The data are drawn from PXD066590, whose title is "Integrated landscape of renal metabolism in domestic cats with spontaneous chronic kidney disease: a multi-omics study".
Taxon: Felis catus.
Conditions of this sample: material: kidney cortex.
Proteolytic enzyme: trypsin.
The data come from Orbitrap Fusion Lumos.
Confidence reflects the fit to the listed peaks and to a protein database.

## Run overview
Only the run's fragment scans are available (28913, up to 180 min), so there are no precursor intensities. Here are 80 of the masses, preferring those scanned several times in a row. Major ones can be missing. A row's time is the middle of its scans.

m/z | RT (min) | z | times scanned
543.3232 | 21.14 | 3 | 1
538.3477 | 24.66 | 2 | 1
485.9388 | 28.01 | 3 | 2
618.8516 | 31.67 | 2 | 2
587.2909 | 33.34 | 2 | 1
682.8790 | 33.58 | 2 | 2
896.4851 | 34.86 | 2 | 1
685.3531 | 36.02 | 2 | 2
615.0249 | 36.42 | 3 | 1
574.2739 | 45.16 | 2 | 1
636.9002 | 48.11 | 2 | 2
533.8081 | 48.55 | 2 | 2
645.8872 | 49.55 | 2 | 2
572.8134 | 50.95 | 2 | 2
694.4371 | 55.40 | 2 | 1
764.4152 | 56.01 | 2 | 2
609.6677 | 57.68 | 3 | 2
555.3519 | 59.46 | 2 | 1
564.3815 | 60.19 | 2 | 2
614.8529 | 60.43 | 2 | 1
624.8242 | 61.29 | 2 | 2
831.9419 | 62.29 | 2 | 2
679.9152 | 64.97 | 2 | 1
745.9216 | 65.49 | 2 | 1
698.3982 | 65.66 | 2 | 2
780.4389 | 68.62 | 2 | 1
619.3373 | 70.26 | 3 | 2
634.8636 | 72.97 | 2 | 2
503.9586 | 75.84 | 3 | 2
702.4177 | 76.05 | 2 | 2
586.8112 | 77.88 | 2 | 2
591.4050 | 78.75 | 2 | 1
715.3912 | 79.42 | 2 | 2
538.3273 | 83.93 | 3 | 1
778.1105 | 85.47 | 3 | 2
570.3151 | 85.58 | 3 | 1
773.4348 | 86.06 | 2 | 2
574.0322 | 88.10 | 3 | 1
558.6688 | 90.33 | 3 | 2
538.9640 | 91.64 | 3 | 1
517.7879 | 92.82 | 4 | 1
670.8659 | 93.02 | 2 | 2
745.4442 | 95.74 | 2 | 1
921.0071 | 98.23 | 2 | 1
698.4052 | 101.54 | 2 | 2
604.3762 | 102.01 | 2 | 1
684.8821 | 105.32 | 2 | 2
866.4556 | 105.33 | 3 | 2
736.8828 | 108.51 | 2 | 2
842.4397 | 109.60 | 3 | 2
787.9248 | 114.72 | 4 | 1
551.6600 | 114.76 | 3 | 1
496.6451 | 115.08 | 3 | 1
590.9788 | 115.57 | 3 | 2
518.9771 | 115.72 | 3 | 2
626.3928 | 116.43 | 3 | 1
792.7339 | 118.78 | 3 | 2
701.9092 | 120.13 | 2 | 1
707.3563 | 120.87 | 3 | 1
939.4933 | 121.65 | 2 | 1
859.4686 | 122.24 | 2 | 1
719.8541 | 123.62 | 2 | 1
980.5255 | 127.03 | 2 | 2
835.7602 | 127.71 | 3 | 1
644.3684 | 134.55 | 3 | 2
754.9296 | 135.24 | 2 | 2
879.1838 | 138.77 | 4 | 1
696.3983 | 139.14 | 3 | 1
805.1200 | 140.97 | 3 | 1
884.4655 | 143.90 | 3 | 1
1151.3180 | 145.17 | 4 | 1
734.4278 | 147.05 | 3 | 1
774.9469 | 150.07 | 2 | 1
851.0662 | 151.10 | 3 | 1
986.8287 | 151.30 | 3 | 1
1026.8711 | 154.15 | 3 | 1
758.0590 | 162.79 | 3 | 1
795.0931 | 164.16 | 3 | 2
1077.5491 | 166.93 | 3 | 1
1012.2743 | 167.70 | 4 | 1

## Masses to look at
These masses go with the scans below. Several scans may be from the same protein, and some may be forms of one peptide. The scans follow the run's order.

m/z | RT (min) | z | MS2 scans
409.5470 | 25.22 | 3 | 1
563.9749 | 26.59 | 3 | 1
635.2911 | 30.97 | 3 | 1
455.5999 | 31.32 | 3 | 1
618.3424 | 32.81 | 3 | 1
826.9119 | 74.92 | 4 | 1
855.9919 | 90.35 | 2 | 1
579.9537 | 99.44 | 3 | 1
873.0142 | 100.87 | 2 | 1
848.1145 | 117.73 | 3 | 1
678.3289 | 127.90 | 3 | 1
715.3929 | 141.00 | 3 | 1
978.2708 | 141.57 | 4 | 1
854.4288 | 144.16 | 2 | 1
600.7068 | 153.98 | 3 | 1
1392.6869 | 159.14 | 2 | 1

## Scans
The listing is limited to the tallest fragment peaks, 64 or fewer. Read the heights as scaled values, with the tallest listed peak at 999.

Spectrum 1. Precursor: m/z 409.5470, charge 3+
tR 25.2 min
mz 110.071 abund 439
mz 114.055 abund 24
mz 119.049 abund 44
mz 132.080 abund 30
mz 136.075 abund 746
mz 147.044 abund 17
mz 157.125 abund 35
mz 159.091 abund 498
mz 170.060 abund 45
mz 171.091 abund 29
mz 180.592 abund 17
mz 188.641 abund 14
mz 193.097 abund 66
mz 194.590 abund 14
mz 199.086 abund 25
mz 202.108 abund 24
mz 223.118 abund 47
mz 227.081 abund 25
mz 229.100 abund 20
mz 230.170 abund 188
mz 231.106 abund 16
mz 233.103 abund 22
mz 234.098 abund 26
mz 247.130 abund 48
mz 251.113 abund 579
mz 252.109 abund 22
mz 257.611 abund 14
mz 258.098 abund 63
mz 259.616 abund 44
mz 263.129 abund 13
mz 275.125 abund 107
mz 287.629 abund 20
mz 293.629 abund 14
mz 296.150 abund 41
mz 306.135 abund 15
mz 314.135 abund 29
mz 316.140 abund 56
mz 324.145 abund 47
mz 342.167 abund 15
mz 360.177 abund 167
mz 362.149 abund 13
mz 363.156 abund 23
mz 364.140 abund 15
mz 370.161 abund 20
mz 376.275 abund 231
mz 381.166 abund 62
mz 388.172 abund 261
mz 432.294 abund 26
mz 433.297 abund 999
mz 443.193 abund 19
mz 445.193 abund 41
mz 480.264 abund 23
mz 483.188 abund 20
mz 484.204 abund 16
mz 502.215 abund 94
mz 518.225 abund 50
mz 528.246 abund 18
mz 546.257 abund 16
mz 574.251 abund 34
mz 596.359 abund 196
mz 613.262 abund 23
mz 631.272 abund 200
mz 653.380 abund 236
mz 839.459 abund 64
Top hit: (+42.01)-AHHWGYGK(+229.16), 0.99
Protein: Carbonic anhydrase (CA2, A0ABI7XXV4)
Ions assigned: 433.297 (y2) | 136.075 (Y immonium) | 251.113 (b2) | 159.091 (W immonium) | 110.071 (H immonium) | 388.172 (b3) | 653.380 (y4) | 376.275 (y1) | 631.272 (b5) | 596.359 (y3) | 230.170 (tag ion) | 360.177 (a3) | 275.125 (HH internal) | 839.459 (y5) | 381.166 (HWG internal) | 316.140 (b5²⁺) | 518.225 (HHWG internal) | 247.130 (HH-CO internal) | 324.145 (HW internal) | 223.118 (a2) | 296.150 (HW-CO internal) | 574.251 (b4) | 114.055 (b1) | 613.262 (b5-H2O) | 233.103 (b2-H2O) | 287.629 (b4²⁺) | 370.161 (b3-H2O) | 546.257 (a4) | 194.590 (b3²⁺) | 188.641 (y1²⁺)

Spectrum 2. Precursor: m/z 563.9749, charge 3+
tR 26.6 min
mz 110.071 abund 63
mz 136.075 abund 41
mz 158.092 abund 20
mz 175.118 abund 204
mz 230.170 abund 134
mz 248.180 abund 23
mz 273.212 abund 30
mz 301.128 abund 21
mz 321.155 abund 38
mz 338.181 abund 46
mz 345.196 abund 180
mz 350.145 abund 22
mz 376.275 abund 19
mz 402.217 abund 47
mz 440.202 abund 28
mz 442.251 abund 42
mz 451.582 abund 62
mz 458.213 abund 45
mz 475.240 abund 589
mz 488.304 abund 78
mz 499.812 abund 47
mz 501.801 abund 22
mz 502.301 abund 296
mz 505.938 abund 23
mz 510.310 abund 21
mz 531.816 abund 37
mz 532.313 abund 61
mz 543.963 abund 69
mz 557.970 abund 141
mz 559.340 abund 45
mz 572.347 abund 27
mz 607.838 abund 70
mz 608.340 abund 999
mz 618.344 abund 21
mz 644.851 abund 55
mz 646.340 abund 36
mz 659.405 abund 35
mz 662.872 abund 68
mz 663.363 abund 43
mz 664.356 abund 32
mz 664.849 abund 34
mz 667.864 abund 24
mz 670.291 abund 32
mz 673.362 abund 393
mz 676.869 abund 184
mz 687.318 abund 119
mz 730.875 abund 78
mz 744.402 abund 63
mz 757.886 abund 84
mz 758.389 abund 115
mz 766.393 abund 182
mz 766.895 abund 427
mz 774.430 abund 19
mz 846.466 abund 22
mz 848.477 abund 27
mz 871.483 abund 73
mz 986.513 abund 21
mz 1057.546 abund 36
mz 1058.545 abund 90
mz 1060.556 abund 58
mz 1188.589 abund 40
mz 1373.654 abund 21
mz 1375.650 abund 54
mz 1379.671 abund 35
Top hit: (+229.16)-DGPFK(+229.16)PDHYR, 0.99
Protein: S-adenosyl-L-homocysteine hydrolase NAD binding domain-containing protein (AHCY, A0ABI7Z0G6)
Ions assigned: 608.340 (b7²⁺) | 475.240 (y3) | 673.362 (y9²⁺) | 502.301 (b5²⁺) | 175.118 (y1) | 676.869 (b8²⁺) | 345.196 (b1) | 557.970 (p-H2O³⁺) | 230.170 (tag ion) | 687.318 (y5) | 110.071 (H immonium) | 644.851 (y8²⁺) | 402.217 (b2) | 338.181 (y2) | 458.213 (y3-NH3) | 136.075 (Y immonium) | 321.155 (y2-NH3) | 646.340 (b4) | 659.405 (GPFK(+229.16) internal) | 664.849 (y9-NH3²⁺) | 670.291 (y5-NH3) | 664.356 (y9-H2O²⁺) | 667.864 (b8-H2O²⁺) | 350.145 (PDH internal) | 618.344 (a4) | 301.128 (HY internal) | 158.092 (y1-NH3)

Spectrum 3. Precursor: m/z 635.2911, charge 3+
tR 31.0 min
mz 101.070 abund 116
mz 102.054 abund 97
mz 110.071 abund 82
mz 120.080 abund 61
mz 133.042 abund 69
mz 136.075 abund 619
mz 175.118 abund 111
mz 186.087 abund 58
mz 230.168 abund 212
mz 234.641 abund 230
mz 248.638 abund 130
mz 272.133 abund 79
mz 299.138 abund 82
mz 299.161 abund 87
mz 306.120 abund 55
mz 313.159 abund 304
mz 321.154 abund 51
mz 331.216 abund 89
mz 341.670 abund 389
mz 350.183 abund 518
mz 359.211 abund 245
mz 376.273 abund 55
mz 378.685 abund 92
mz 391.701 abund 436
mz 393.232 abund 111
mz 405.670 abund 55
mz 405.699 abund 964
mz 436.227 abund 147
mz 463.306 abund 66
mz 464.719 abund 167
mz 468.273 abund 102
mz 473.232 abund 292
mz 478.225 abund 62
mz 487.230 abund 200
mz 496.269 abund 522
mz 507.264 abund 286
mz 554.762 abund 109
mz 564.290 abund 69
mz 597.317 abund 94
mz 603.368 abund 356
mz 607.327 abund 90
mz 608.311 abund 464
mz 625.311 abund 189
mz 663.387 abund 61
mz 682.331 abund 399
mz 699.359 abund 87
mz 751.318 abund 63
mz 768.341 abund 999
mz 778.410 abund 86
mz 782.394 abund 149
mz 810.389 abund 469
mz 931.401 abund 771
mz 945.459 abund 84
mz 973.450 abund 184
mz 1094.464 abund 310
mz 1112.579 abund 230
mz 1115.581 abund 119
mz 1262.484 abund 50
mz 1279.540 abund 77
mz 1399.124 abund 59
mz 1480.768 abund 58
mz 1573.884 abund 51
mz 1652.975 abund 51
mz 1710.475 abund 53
Top hit: (+229.16)-EHEGQYYC(+57.02)TAFNR, 0.99
Protein: Platelet endothelial cell adhesion molecule (PECAM1, A0ABI7ZV61)
Ions assigned: 768.341 (y6) | 405.699 (b5²⁺) | 931.401 (y7) | 136.075 (Y immonium) | 496.269 (b2) | 810.389 (b5) | 608.311 (y5) | 682.331 (b4) | 341.670 (b4²⁺) | 1094.464 (y8) | 313.159 (b3²⁺) | 507.264 (y4) | 359.211 (b1) | 230.168 (tag ion) | 487.230 (b6²⁺) | 625.311 (b3) | 973.450 (b6) | 782.394 (a5) | 436.227 (y3) | 248.638 (b2²⁺) | 101.070 (Q immonium) | 175.118 (y1) | 468.273 (a2) | 102.054 (E immonium) | 597.317 (a3) | 331.216 (a1) | 945.459 (a6) | 110.071 (H immonium) | 272.133 (y2-NH3) | 1279.540 (y10) | 133.042 (C(cam) immonium) | 751.318 (y6-NH3) | 478.225 (b6-H2O²⁺) | 120.080 (F immonium) | 186.087 (GQ internal)

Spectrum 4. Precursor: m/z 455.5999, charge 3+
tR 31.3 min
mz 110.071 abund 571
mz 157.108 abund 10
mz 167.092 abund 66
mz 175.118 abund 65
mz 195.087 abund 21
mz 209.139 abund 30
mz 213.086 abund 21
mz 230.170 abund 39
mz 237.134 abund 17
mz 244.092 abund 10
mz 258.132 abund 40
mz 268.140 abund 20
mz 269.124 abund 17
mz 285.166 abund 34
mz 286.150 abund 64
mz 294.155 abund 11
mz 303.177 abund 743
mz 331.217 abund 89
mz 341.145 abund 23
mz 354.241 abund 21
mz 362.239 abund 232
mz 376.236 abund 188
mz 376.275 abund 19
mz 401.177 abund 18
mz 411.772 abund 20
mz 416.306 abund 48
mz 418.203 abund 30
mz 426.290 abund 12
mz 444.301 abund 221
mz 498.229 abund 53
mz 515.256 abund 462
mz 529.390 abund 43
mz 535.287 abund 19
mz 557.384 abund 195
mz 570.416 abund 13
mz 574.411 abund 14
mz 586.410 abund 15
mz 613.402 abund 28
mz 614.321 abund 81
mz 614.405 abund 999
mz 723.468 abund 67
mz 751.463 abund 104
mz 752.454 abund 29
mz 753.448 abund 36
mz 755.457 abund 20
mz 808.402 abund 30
Top hit: (+229.16)-TLIGHVPDQR, 0.99
Protein: phosphoenolpyruvate carboxykinase (GTP) (PCK2, A0ABI7ZXR9)
Ions assigned: 614.405 (b4) | 303.177 (y2) | 110.071 (H immonium) | 515.256 (y4) | 444.301 (b2) | 557.384 (b3) | 376.236 (b5²⁺) | 751.463 (b5) | 331.217 (b1) | 614.321 (y5) | 723.468 (a5) | 167.092 (GH-CO internal) | 175.118 (y1) | 286.150 (y2-NH3) | 498.229 (y4-NH3) | 416.306 (a2) | 529.390 (a3) | 258.132 (y4²⁺) | 230.170 (tag ion) | 285.166 (y2-H2O) | 808.402 (y7) | 418.203 (y3) | 209.139 (HV-CO internal) | 341.145 (PDQ internal) | 213.086 (PD internal) | 195.087 (GH internal) | 401.177 (y3-NH3) | 237.134 (HV internal) | 586.410 (a4) | 426.290 (b2-H2O) | 294.155 (GHV internal) | 157.108 (y1-H2O) | 244.092 (DQ internal)

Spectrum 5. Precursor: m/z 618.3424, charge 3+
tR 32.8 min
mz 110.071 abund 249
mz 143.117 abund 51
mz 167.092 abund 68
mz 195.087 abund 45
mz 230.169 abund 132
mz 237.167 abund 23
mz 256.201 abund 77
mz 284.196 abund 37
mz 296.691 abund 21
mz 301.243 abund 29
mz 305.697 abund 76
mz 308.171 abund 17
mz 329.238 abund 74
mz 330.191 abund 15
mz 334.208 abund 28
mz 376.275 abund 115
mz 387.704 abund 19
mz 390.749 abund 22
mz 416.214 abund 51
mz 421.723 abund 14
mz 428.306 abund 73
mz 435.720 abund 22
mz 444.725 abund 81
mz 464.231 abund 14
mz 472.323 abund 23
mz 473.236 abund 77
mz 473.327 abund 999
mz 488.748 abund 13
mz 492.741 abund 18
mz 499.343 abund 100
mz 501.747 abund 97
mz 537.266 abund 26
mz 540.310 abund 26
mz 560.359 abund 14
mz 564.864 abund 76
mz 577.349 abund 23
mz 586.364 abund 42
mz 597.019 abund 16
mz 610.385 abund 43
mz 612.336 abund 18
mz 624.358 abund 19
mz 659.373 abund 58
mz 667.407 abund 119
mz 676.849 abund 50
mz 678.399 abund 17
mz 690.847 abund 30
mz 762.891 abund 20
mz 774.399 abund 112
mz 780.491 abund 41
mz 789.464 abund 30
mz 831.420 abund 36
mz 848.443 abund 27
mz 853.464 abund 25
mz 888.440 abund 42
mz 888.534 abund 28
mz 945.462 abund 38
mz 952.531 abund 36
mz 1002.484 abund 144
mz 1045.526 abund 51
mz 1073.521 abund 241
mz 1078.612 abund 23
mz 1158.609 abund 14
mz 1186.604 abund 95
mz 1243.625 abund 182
Top hit: (+229.16)-VVAC(+57.02)DGGGGALGHPK(+229.16), 0.99
Protein: NADH dehydrogenase [ubiquinone] iron-sulfur protein 6, mitochondrial (NDUFS6, A0ABI7VNU6)
Ions assigned: 473.327 (y2) | 110.071 (H immonium) | 1073.521 (b10) | 1243.625 (b12) | 1002.484 (b9) | 230.169 (tag ion) | 667.407 (y4) | 376.275 (y1) | 774.399 (b5) | 499.343 (b3) | 1186.604 (b11) | 305.697 (y3²⁺) | 329.238 (b1) | 428.306 (b2) | 167.092 (GH-CO internal) | 659.373 (b4) | 1045.526 (a10) | 195.087 (GH internal) | 610.385 (y3) | 888.440 (b7) | 780.491 (y5) | 945.462 (b8) | 831.420 (b6) | 690.847 (b13²⁺) | 301.243 (a1) | 334.208 (y4²⁺) | 540.310 (y10²⁺) | 237.167 (y2²⁺) | 390.749 (y5²⁺) | 762.891 (y14²⁺) | 612.336 (p-H2O³⁺) | 308.171 (LGH internal) | 1158.609 (a11)

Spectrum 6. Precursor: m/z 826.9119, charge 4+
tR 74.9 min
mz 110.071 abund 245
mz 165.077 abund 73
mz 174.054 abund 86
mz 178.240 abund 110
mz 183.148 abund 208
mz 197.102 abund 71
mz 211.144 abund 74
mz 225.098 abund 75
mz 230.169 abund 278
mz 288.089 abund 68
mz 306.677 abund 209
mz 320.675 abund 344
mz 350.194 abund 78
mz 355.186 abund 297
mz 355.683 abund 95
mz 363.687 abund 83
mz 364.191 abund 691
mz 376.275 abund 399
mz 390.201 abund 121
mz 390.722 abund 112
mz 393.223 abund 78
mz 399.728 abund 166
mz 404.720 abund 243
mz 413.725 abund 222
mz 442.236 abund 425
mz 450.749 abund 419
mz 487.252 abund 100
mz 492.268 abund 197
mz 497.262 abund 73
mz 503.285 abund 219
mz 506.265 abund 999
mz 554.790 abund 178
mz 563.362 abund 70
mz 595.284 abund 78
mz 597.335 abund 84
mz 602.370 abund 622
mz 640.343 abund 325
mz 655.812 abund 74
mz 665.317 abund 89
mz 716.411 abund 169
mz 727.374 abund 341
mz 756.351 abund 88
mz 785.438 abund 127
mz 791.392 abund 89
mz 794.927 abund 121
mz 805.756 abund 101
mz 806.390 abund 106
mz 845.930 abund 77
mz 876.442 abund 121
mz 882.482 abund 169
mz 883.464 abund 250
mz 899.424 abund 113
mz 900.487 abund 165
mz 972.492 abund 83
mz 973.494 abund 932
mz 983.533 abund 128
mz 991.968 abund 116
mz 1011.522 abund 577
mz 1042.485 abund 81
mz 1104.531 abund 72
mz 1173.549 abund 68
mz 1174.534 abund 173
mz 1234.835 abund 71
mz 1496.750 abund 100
Top hit: (+229.16)-C(+57.02)LHSVGQPLTGQGEPVSHW(+31.99)PC(+57.02)NPEK(+229.16), 0.85
Protein: phosphoenolpyruvate carboxykinase (GTP) (PCK2, A0ABI7ZXR9)
Ions assigned: 506.265 (b7²⁺) | 973.494 (y6) | 364.191 (b4²⁺) | 602.370 (y3) | 1011.522 (b7) | 442.236 (b6²⁺) | 376.275 (y1) | 320.675 (b3²⁺) | 727.374 (b4) | 640.343 (b3) | 355.186 (b4-H2O²⁺) | 230.169 (tag ion) | 883.464 (b6) | 110.071 (H immonium) | 404.720 (b5-H2O²⁺) | 413.725 (b5²⁺) | 503.285 (b2) | 183.148 (PL-CO internal) | 554.790 (b8²⁺) | 1174.534 (y7-NH3) | 716.411 (y4) | 983.533 (a7) | 876.442 (y5) | 390.201 (b1) | 991.968 (y15²⁺) | 899.424 (y13²⁺) | 806.390 (y11²⁺) | 487.252 (y6²⁺) | 1042.485 (y16²⁺) | 350.194 (y4-NH3²⁺) | 225.098 (HS internal) | 655.812 (y8-H2O²⁺) | 211.144 (PL internal) | 497.262 (b7-H2O²⁺) | 197.102 (HS-CO internal) | 1173.549 (y7-H2O)

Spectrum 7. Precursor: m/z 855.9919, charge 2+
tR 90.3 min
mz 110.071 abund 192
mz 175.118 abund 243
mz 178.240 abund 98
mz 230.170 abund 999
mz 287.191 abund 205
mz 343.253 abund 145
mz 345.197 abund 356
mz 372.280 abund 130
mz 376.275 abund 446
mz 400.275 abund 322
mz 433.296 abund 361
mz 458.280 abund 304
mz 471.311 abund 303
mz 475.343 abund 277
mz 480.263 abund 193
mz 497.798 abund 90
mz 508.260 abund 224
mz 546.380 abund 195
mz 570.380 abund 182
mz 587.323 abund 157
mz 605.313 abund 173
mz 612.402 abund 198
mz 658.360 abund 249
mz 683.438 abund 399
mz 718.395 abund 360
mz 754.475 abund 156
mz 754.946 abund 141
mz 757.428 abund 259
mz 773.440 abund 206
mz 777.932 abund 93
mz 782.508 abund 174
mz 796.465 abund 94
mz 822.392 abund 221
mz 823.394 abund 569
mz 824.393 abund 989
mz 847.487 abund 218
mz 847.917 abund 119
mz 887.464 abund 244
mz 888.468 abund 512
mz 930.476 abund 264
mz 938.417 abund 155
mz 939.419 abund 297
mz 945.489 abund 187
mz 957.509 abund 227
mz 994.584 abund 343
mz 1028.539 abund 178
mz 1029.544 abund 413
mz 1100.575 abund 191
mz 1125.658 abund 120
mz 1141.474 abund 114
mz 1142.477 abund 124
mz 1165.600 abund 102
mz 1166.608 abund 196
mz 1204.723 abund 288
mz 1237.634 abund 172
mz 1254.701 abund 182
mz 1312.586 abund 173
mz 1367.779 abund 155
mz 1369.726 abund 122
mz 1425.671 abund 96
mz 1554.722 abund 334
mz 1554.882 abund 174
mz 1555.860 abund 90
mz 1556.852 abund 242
Top hit: (+229.16)-LDEAVAEAHLGK(+229.16), 0.99
Protein: S-adenosyl-L-homocysteine hydrolase NAD binding domain-containing protein (AHCY, A0ABI7Z0G6)
Ions assigned: 230.170 (tag ion) | 376.275 (y1) | 683.438 (y4) | 433.296 (y2) | 458.280 (b2) | 757.428 (b5) | 658.360 (b4) | 957.509 (b7) | 546.380 (y3) | 110.071 (H immonium) | 1028.539 (b8) | 587.323 (b3) | 754.475 (y5) | 343.253 (b1) | 1165.600 (b9)

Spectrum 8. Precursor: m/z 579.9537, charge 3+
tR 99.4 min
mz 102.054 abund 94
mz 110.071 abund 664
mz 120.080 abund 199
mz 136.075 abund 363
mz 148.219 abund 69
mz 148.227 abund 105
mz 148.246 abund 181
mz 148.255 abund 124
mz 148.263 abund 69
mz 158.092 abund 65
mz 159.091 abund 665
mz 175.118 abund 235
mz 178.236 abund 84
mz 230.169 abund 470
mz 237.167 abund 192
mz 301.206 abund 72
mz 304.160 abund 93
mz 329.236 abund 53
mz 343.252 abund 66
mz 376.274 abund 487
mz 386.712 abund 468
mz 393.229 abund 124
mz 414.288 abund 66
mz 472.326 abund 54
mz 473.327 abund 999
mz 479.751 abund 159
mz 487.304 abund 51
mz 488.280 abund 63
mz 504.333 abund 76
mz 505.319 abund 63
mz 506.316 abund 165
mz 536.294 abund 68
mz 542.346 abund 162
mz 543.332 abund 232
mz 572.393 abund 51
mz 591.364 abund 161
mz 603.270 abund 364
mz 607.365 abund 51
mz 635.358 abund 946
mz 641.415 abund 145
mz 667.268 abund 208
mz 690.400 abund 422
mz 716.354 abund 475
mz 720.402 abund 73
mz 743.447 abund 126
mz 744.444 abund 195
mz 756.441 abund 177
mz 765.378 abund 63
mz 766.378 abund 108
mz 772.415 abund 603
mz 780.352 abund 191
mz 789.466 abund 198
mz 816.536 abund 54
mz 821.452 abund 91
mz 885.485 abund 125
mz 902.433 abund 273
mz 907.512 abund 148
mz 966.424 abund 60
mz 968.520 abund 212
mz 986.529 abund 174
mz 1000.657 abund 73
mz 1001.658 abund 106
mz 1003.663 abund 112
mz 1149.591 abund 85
Top hit: (+229.16)-YLEHWLSM(+15.99)EER, 0.99
Protein: phosphoenolpyruvate carboxykinase (GTP) (PCK2, A0ABI7ZXR9)
Ions assigned: 635.358 (b3) | 159.091 (W immonium) | 110.071 (H immonium) | 772.415 (b4) | 716.354 (y6-CH4SO) | 230.169 (tag ion) | 386.712 (b4²⁺) | 603.270 (y5-CH4SO) | 136.075 (Y immonium) | 902.433 (y7-CH4SO) | 175.118 (y1) | 667.268 (y5) | 780.352 (y6) | 506.316 (b2) | 479.751 (b5²⁺) | 393.229 (b1) | 102.054 (E immonium) | 304.160 (y2) | 536.294 (b6²⁺) | 158.092 (y1-NH3) | 966.424 (y7) | 607.365 (a3)

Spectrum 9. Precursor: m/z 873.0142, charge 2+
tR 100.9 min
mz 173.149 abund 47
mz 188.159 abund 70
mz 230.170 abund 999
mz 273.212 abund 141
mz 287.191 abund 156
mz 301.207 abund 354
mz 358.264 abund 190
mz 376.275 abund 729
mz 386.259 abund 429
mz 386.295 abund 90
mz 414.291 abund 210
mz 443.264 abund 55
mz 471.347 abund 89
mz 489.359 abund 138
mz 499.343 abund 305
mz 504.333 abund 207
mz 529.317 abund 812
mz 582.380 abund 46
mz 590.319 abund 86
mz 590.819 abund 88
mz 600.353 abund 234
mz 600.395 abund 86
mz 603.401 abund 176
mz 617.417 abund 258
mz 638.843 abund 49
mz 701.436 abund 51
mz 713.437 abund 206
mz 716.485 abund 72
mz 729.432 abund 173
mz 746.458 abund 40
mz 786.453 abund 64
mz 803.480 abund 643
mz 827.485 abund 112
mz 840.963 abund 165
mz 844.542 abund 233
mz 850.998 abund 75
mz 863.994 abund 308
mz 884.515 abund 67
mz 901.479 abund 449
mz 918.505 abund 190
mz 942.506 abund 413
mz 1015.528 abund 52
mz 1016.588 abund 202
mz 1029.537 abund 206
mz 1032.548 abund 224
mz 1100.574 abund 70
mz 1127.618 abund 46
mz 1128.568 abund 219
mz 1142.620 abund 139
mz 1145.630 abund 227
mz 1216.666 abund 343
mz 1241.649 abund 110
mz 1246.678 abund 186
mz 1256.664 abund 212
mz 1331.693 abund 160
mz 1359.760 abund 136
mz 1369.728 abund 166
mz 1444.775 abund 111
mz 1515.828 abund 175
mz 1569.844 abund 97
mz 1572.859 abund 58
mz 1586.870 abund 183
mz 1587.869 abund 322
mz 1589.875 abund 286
Top hit: (+229.16)-GVITEGDQLNIK(+229.16), 0.99
Protein: Platelet endothelial cell adhesion molecule (PECAM1, A0ABI7ZV61)
Ions assigned: 230.170 (tag ion) | 376.275 (y1) | 901.479 (b7) | 386.259 (b2) | 499.343 (b3) | 844.542 (y5) | 1145.630 (y8) | 1256.664 (b10) | 1029.537 (b8) | 1016.588 (y7) | 358.264 (a2) | 1246.678 (y9) | 603.401 (y3) | 729.432 (b5) | 287.191 (b1) | 1142.620 (b9) | 489.359 (y2) | 1359.760 (y10) | 471.347 (a3) | 600.395 (b4) | 716.485 (y4) | 786.453 (b6) | 701.436 (a5) | 582.380 (b4-H2O) | 1127.618 (y8-H2O)

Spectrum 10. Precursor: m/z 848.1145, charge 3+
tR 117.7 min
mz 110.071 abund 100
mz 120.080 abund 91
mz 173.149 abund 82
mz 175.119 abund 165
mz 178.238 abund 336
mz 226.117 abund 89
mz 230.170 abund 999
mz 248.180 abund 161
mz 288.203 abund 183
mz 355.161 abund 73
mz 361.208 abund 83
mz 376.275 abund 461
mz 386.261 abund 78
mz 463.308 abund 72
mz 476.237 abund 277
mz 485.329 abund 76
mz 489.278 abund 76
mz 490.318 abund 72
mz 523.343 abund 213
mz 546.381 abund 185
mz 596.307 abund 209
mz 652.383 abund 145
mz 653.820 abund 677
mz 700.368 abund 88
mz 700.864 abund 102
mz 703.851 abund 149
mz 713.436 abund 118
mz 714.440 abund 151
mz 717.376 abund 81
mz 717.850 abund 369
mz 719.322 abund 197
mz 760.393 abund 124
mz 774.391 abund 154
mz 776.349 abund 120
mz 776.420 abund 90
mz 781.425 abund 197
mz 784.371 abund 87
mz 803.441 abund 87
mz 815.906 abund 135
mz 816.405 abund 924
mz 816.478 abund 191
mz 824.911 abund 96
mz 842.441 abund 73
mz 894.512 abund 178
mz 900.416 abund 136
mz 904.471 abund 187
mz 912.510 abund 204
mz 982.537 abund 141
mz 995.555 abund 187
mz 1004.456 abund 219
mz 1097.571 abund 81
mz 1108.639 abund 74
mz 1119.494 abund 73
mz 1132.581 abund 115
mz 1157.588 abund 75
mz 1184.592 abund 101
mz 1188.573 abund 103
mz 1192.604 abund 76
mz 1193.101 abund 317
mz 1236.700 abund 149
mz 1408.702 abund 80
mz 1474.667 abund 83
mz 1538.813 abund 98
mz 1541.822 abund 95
Top hit: (+229.16)-MDQDK(+229.16)DDQITLEEFK(+229.16), 0.99
Protein: Hippocalcin-like protein 4 (HPCAL4, A0ABI8AHS7)
Ions assigned: 230.170 (tag ion) | 816.405 (b10-NH3²⁺) | 653.820 (b7²⁺) | 376.275 (y1) | 717.850 (b8²⁺) | 476.237 (b2) | 523.343 (y2) | 596.307 (b6²⁺) | 912.510 (y11²⁺) | 719.322 (b4) | 781.425 (y4) | 995.555 (y6) | 894.512 (y5) | 774.391 (b9²⁺) | 1236.700 (y8) | 652.383 (y3) | 815.906 (b10-H2O²⁺) | 824.911 (b10²⁺) | 120.080 (F immonium) | 361.208 (b1) | 489.278 (y6-H2O²⁺) | 1108.639 (y7) | 842.441 (p-NH3³⁺)

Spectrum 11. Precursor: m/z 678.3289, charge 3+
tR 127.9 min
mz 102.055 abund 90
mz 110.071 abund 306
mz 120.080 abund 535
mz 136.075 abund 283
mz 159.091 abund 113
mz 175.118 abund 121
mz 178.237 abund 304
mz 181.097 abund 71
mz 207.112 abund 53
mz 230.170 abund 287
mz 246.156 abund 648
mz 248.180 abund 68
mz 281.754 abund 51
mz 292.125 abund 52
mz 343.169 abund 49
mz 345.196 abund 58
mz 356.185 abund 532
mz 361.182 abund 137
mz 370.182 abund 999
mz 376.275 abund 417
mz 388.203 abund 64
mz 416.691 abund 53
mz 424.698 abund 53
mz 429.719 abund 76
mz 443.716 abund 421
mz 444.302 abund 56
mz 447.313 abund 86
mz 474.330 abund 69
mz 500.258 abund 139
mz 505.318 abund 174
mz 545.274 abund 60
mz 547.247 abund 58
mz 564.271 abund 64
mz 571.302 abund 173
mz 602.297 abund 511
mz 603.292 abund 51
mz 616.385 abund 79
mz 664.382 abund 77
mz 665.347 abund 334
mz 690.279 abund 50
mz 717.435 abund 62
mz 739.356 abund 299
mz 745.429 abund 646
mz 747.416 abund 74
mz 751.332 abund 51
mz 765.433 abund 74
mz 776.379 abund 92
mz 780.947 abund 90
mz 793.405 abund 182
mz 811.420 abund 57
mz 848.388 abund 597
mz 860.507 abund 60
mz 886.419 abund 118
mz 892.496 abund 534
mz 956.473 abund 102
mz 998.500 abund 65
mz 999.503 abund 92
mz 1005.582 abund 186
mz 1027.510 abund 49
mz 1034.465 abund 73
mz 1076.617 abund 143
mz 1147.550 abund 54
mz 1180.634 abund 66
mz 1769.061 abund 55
Top hit: (+229.16)-DEAGHFLWPGFGEN(+0.98)AR, 0.99
Protein: phosphoenolpyruvate carboxykinase (GTP) (PCK2, A0ABI7ZXR9)
Ions assigned: 370.182 (b5²⁺) | 246.156 (y2) | 848.388 (y8) | 120.080 (F immonium) | 602.297 (b4) | 443.716 (b6²⁺) | 110.071 (H immonium) | 739.356 (b5) | 230.170 (tag ion) | 500.258 (b7²⁺) | 361.182 (y3) | 175.118 (y1) | 886.419 (b6) | 159.091 (W immonium) | 999.503 (b7) | 102.055 (E immonium) | 1034.465 (y9) | 181.097 (y3²⁺) | 545.274 (b3) | 345.196 (b1) | 547.247 (y5) | 1147.550 (y10) | 424.698 (y8²⁺) | 751.332 (y7) | 343.169 (y3-H2O)

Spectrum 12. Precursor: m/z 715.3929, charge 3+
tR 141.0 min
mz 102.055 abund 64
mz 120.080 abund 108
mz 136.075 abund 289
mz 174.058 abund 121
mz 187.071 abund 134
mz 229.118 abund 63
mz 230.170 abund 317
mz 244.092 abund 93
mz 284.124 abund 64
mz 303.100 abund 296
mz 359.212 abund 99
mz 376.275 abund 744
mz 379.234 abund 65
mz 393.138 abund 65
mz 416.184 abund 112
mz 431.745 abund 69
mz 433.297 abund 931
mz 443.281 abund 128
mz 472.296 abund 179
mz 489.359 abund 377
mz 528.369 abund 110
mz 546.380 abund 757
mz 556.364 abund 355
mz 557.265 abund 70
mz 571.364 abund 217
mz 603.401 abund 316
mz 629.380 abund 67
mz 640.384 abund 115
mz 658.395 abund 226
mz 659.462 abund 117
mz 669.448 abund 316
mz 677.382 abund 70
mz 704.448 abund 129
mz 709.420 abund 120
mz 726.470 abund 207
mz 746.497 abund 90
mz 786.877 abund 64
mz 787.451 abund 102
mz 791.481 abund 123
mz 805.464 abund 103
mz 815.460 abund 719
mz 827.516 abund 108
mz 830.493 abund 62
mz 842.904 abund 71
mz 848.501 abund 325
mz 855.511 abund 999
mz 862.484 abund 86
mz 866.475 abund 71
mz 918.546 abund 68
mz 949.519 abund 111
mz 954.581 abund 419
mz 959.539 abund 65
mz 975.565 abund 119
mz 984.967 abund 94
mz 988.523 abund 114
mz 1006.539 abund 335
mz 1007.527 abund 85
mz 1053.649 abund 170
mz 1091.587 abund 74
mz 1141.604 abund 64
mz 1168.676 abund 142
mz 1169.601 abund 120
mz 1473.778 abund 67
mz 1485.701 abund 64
Top hit: (+229.16)-EIVSFGSGYGGN(+0.98)SLLGK(+229.16), 0.95
Protein: phosphoenolpyruvate carboxykinase (GTP) (PCK2, A0ABI7ZXR9)
Ions assigned: 433.297 (y2) | 546.380 (y3) | 376.275 (y1) | 1006.539 (b8) | 230.170 (tag ion) | 136.075 (Y immonium) | 658.395 (b4) | 571.364 (b3) | 472.296 (b2) | 1169.601 (b9) | 975.565 (y8) | 659.462 (y4) | 640.384 (b4-H2O) | 988.523 (b8-H2O) | 949.519 (b7) | 528.369 (y3-H2O) | 120.080 (F immonium) | 805.464 (b5) | 787.451 (b5-H2O) | 359.212 (b1) | 746.497 (y5) | 862.484 (b6) | 918.546 (y7) | 393.138 (YGGN(+0.98) internal) | 102.055 (E immonium) | 1141.604 (a9) | 1485.701 (b13)

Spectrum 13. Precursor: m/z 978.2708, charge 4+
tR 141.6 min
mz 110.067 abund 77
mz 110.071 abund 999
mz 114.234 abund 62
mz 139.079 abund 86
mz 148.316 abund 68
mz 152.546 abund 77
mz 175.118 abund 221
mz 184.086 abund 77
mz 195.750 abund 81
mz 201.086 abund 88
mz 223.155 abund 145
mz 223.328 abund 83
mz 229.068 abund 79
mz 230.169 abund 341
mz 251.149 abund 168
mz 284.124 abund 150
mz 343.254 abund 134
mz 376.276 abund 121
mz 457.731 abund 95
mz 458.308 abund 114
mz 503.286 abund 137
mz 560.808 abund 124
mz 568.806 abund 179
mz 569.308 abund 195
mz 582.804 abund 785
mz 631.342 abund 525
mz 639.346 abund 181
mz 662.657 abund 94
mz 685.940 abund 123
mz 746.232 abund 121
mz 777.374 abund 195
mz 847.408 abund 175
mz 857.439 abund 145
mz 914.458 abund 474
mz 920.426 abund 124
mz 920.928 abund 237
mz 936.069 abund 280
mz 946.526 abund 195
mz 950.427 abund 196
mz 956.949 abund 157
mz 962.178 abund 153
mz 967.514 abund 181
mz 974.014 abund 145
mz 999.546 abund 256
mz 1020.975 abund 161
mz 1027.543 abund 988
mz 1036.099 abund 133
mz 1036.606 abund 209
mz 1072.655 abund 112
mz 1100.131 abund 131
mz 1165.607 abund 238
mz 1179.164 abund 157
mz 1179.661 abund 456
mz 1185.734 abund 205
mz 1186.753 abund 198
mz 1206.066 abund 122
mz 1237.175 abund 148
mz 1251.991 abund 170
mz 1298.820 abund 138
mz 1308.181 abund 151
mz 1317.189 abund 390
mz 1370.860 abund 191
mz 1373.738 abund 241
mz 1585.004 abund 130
Top hit: (+229.16)-LC(+57.02)QPEGIHIC(+57.02)DGTEAENTATLALLEK(+229.16)Q(+0.98)GLIR, 0.40 / (+229.16)-LC(+57.02)QPEGIHIC(+57.02)DGTEAEN(+0.98)TATLALLEK(+229.16)QGLIR, 0.20 / (+229.16)-LC(+57.02)QPEGIHIC(+57.02)DGTEAENTATLALLEK(+229.16)QGLIR isolated at M+1, 0.15
Protein: phosphoenolpyruvate carboxykinase (GTP) (PCK2, A0ABI7ZXR9), if the peptide is right
Ions assigned (top candidate): 110.071 (H immonium) | 1027.543 (b7) | 582.804 (b8²⁺) | 631.342 (b3) | 914.458 (b6) | 1179.661 (y20²⁺) | 1317.189 (y22²⁺) | 230.169 (tag ion) | 936.069 (y15²⁺) | 999.546 (y25³⁺) | 1373.738 (y23²⁺) | 920.928 (b14²⁺ isotope) | 175.118 (y1) | 1036.606 (y17²⁺ isotope) | 1186.753 (y8) | 1370.860 (y10) | 639.346 (b9²⁺) | 847.408 (b13-NH3²⁺) | 251.149 (IH internal) | 1308.181 (y22-H2O²⁺) | 284.124 (PEG internal) | 1237.175 (y21²⁺) | 223.155 (IH-CO internal) | 857.439 (b5) | 974.014 (p-NH3⁴⁺) | 503.286 (b2) | 343.254 (b1) | 1036.099 (y17²⁺) | 1585.004 (y12) | 920.426 (b14²⁺) | 685.940 (y10²⁺) | 458.308 (y4) | 201.086 (EA internal)

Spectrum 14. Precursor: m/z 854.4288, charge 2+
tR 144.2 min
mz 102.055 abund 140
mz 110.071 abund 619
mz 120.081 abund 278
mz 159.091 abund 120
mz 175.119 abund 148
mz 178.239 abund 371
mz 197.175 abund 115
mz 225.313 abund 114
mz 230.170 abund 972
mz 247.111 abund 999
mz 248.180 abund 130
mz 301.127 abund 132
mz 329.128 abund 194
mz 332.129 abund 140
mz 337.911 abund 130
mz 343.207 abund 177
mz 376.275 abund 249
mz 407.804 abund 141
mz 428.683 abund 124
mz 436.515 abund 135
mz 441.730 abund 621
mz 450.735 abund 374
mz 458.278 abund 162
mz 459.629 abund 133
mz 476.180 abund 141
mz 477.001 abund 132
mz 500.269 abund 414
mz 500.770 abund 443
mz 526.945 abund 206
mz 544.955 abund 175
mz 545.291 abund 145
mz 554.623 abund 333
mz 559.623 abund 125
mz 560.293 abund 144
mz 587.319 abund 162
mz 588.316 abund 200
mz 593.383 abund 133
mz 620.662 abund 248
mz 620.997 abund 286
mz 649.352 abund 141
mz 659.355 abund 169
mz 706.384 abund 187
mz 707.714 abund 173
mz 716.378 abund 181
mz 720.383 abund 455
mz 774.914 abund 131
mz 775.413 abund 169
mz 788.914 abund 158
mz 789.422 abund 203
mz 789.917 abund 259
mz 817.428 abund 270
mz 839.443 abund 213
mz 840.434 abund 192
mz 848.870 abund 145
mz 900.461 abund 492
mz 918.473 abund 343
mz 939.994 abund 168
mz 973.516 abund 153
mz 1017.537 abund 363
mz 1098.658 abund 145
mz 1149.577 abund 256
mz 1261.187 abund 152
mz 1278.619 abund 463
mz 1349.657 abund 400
Top hit: (+229.16)-QAENDISNDDK(+229.16) isolated at M+1, 0.30 / (+229.16)-Q(+0.98)AENDISNDDK(+229.16), 0.25
The 1 Da shift has two readings: isotope or deamidation.
Protein: Arsenite-resistance protein 2 (SRRT, A0ABI7W8R1), if the peptide is right
Ions assigned (top candidate): 1278.619 (y9) | 720.383 (y4) | 1349.657 (y10) | 1149.577 (y8)

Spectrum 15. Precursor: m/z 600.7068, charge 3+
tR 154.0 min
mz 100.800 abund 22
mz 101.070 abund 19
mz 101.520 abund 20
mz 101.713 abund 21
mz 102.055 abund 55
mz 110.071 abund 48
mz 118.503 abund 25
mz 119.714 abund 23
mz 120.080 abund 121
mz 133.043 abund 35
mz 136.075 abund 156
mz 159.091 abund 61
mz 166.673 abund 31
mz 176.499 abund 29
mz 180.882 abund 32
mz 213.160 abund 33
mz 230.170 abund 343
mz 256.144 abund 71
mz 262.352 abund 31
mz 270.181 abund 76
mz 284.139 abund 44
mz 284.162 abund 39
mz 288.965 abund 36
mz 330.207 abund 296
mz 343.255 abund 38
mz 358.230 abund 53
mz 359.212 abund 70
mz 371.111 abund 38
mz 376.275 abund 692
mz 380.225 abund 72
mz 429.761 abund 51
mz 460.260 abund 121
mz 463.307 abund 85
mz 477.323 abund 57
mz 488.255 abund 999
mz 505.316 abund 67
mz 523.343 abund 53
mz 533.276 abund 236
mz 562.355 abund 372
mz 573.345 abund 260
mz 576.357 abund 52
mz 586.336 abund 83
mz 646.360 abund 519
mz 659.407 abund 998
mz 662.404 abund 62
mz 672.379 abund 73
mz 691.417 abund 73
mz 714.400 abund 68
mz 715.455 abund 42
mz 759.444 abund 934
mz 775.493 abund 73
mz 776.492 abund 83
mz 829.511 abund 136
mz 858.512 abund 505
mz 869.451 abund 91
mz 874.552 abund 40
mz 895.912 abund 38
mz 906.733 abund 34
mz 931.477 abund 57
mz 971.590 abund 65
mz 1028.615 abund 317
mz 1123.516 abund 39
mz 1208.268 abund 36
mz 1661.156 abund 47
Top hit: (+229.16)-TSDLIVLGLPWK(+229.16), 0.99
Protein: TAR DNA-binding protein 43 (TARDBP, A0ABI8AKF2)
Ions assigned: 659.407 (y3) | 759.444 (b5) | 376.275 (y1) | 646.360 (b4) | 858.512 (b6) | 562.355 (y2) | 230.170 (tag ion) | 1028.615 (b8) | 330.207 (y3²⁺) | 533.276 (b3) | 829.511 (y5) | 270.181 (VLG internal) | 256.144 (PW-CO internal) | 971.590 (b7) | 159.091 (W immonium) | 284.139 (PW internal) | 213.160 (IV internal)

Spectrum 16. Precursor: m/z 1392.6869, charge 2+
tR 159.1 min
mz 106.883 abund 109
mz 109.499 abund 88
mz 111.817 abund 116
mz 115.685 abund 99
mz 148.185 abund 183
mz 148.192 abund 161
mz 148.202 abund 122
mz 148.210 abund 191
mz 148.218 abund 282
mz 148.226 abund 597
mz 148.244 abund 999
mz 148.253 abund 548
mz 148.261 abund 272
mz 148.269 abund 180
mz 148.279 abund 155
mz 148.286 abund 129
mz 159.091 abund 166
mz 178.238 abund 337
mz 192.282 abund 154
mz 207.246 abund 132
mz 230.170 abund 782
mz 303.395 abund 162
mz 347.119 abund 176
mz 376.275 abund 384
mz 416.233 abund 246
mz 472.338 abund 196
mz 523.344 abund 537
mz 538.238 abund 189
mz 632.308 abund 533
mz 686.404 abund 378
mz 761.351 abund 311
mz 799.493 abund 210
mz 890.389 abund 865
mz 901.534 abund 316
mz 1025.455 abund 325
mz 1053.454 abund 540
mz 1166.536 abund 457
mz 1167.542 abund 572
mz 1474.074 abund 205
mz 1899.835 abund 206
Top hit: (+229.16)-GETDEEYLWC(+57.02)IEQTLYFK(+229.16) isolated at M+2, 0.95
Protein: S-adenosyl-L-homocysteine hydrolase NAD binding domain-containing protein (AHCY, A0ABI7Z0G6)
Ions assigned: 890.389 (b6) | 230.170 (tag ion) | 1167.542 (b8 isotope) | 1053.454 (b7) | 523.344 (y2) | 632.308 (b4) | 1166.536 (b8) | 376.275 (y1) | 686.404 (y3) | 1025.455 (a7) | 761.351 (b5) | 416.233 (b2) | 799.493 (y4) | 159.091 (W immonium)

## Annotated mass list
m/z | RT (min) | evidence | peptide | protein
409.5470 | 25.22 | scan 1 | (+42.01)-AHHWGYGK(+229.16) | CA2
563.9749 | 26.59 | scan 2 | (+229.16)-DGPFK(+229.16)PDHYR | AHCY
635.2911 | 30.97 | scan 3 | (+229.16)-EHEGQYYC(+57.02)TAFNR | PECAM1
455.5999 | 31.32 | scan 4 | (+229.16)-TLIGHVPDQR | PCK2
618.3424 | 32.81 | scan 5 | (+229.16)-VVAC(+57.02)DGGGGALGHPK(+229.16) | NDUFS6
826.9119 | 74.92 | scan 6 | (+229.16)-C(+57.02)LHSVGQPLTGQGEPVSHW(+31.99)PC(+57.02)NPEK(+229.16) | PCK2
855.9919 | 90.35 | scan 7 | (+229.16)-LDEAVAEAHLGK(+229.16) | AHCY
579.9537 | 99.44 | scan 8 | (+229.16)-YLEHWLSM(+15.99)EER | PCK2
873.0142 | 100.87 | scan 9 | (+229.16)-GVITEGDQLNIK(+229.16) | PECAM1
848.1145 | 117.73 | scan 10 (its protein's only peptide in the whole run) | (+229.16)-MDQDK(+229.16)DDQITLEEFK(+229.16) | HPCAL4 (rests on one peptide)
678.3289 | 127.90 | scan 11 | (+229.16)-DEAGHFLWPGFGEN(+0.98)AR | PCK2
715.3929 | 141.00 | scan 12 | (+229.16)-EIVSFGSGYGGN(+0.98)SLLGK(+229.16) | PCK2
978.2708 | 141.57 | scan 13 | (+229.16)-LC(+57.02)QPEGIHIC(+57.02)DGTEAENTATLALLEK(+229.16)Q(+0.98)GLIR (only a guess) | PCK2, if the peptide is right
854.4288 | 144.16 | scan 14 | (+229.16)-QAENDISNDDK(+229.16) isolated at M+1 (only a guess) | SRRT, if the peptide is right
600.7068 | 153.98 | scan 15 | (+229.16)-TSDLIVLGLPWK(+229.16) | TARDBP
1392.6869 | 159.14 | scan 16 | (+229.16)-GETDEEYLWC(+57.02)IEQTLYFK(+229.16) isolated at M+2 | AHCY

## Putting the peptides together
- Scans 2, 7 and 16: 3 peptides of S-adenosyl-L-homocysteine hydrolase NAD binding domain-containing protein (AHCY, A0ABI7Z0G6). These scans cover residues 112-129, 398-409 and 430-439 of its 440 residues.
- Scans 3 and 9: 2 peptides of Platelet endothelial cell adhesion molecule (PECAM1, A0ABI7ZV61). These scans cover residues 244-255 and 565-577 of its 764 residues.
- Scans 4, 6, 8, 11 and 12: 5 peptides of phosphoenolpyruvate carboxykinase (GTP) (PCK2, A0ABI7ZXR9). These scans cover residues 210-261, 511-521 and 538-553 of its 640 residues. Scan 13 may belong here too.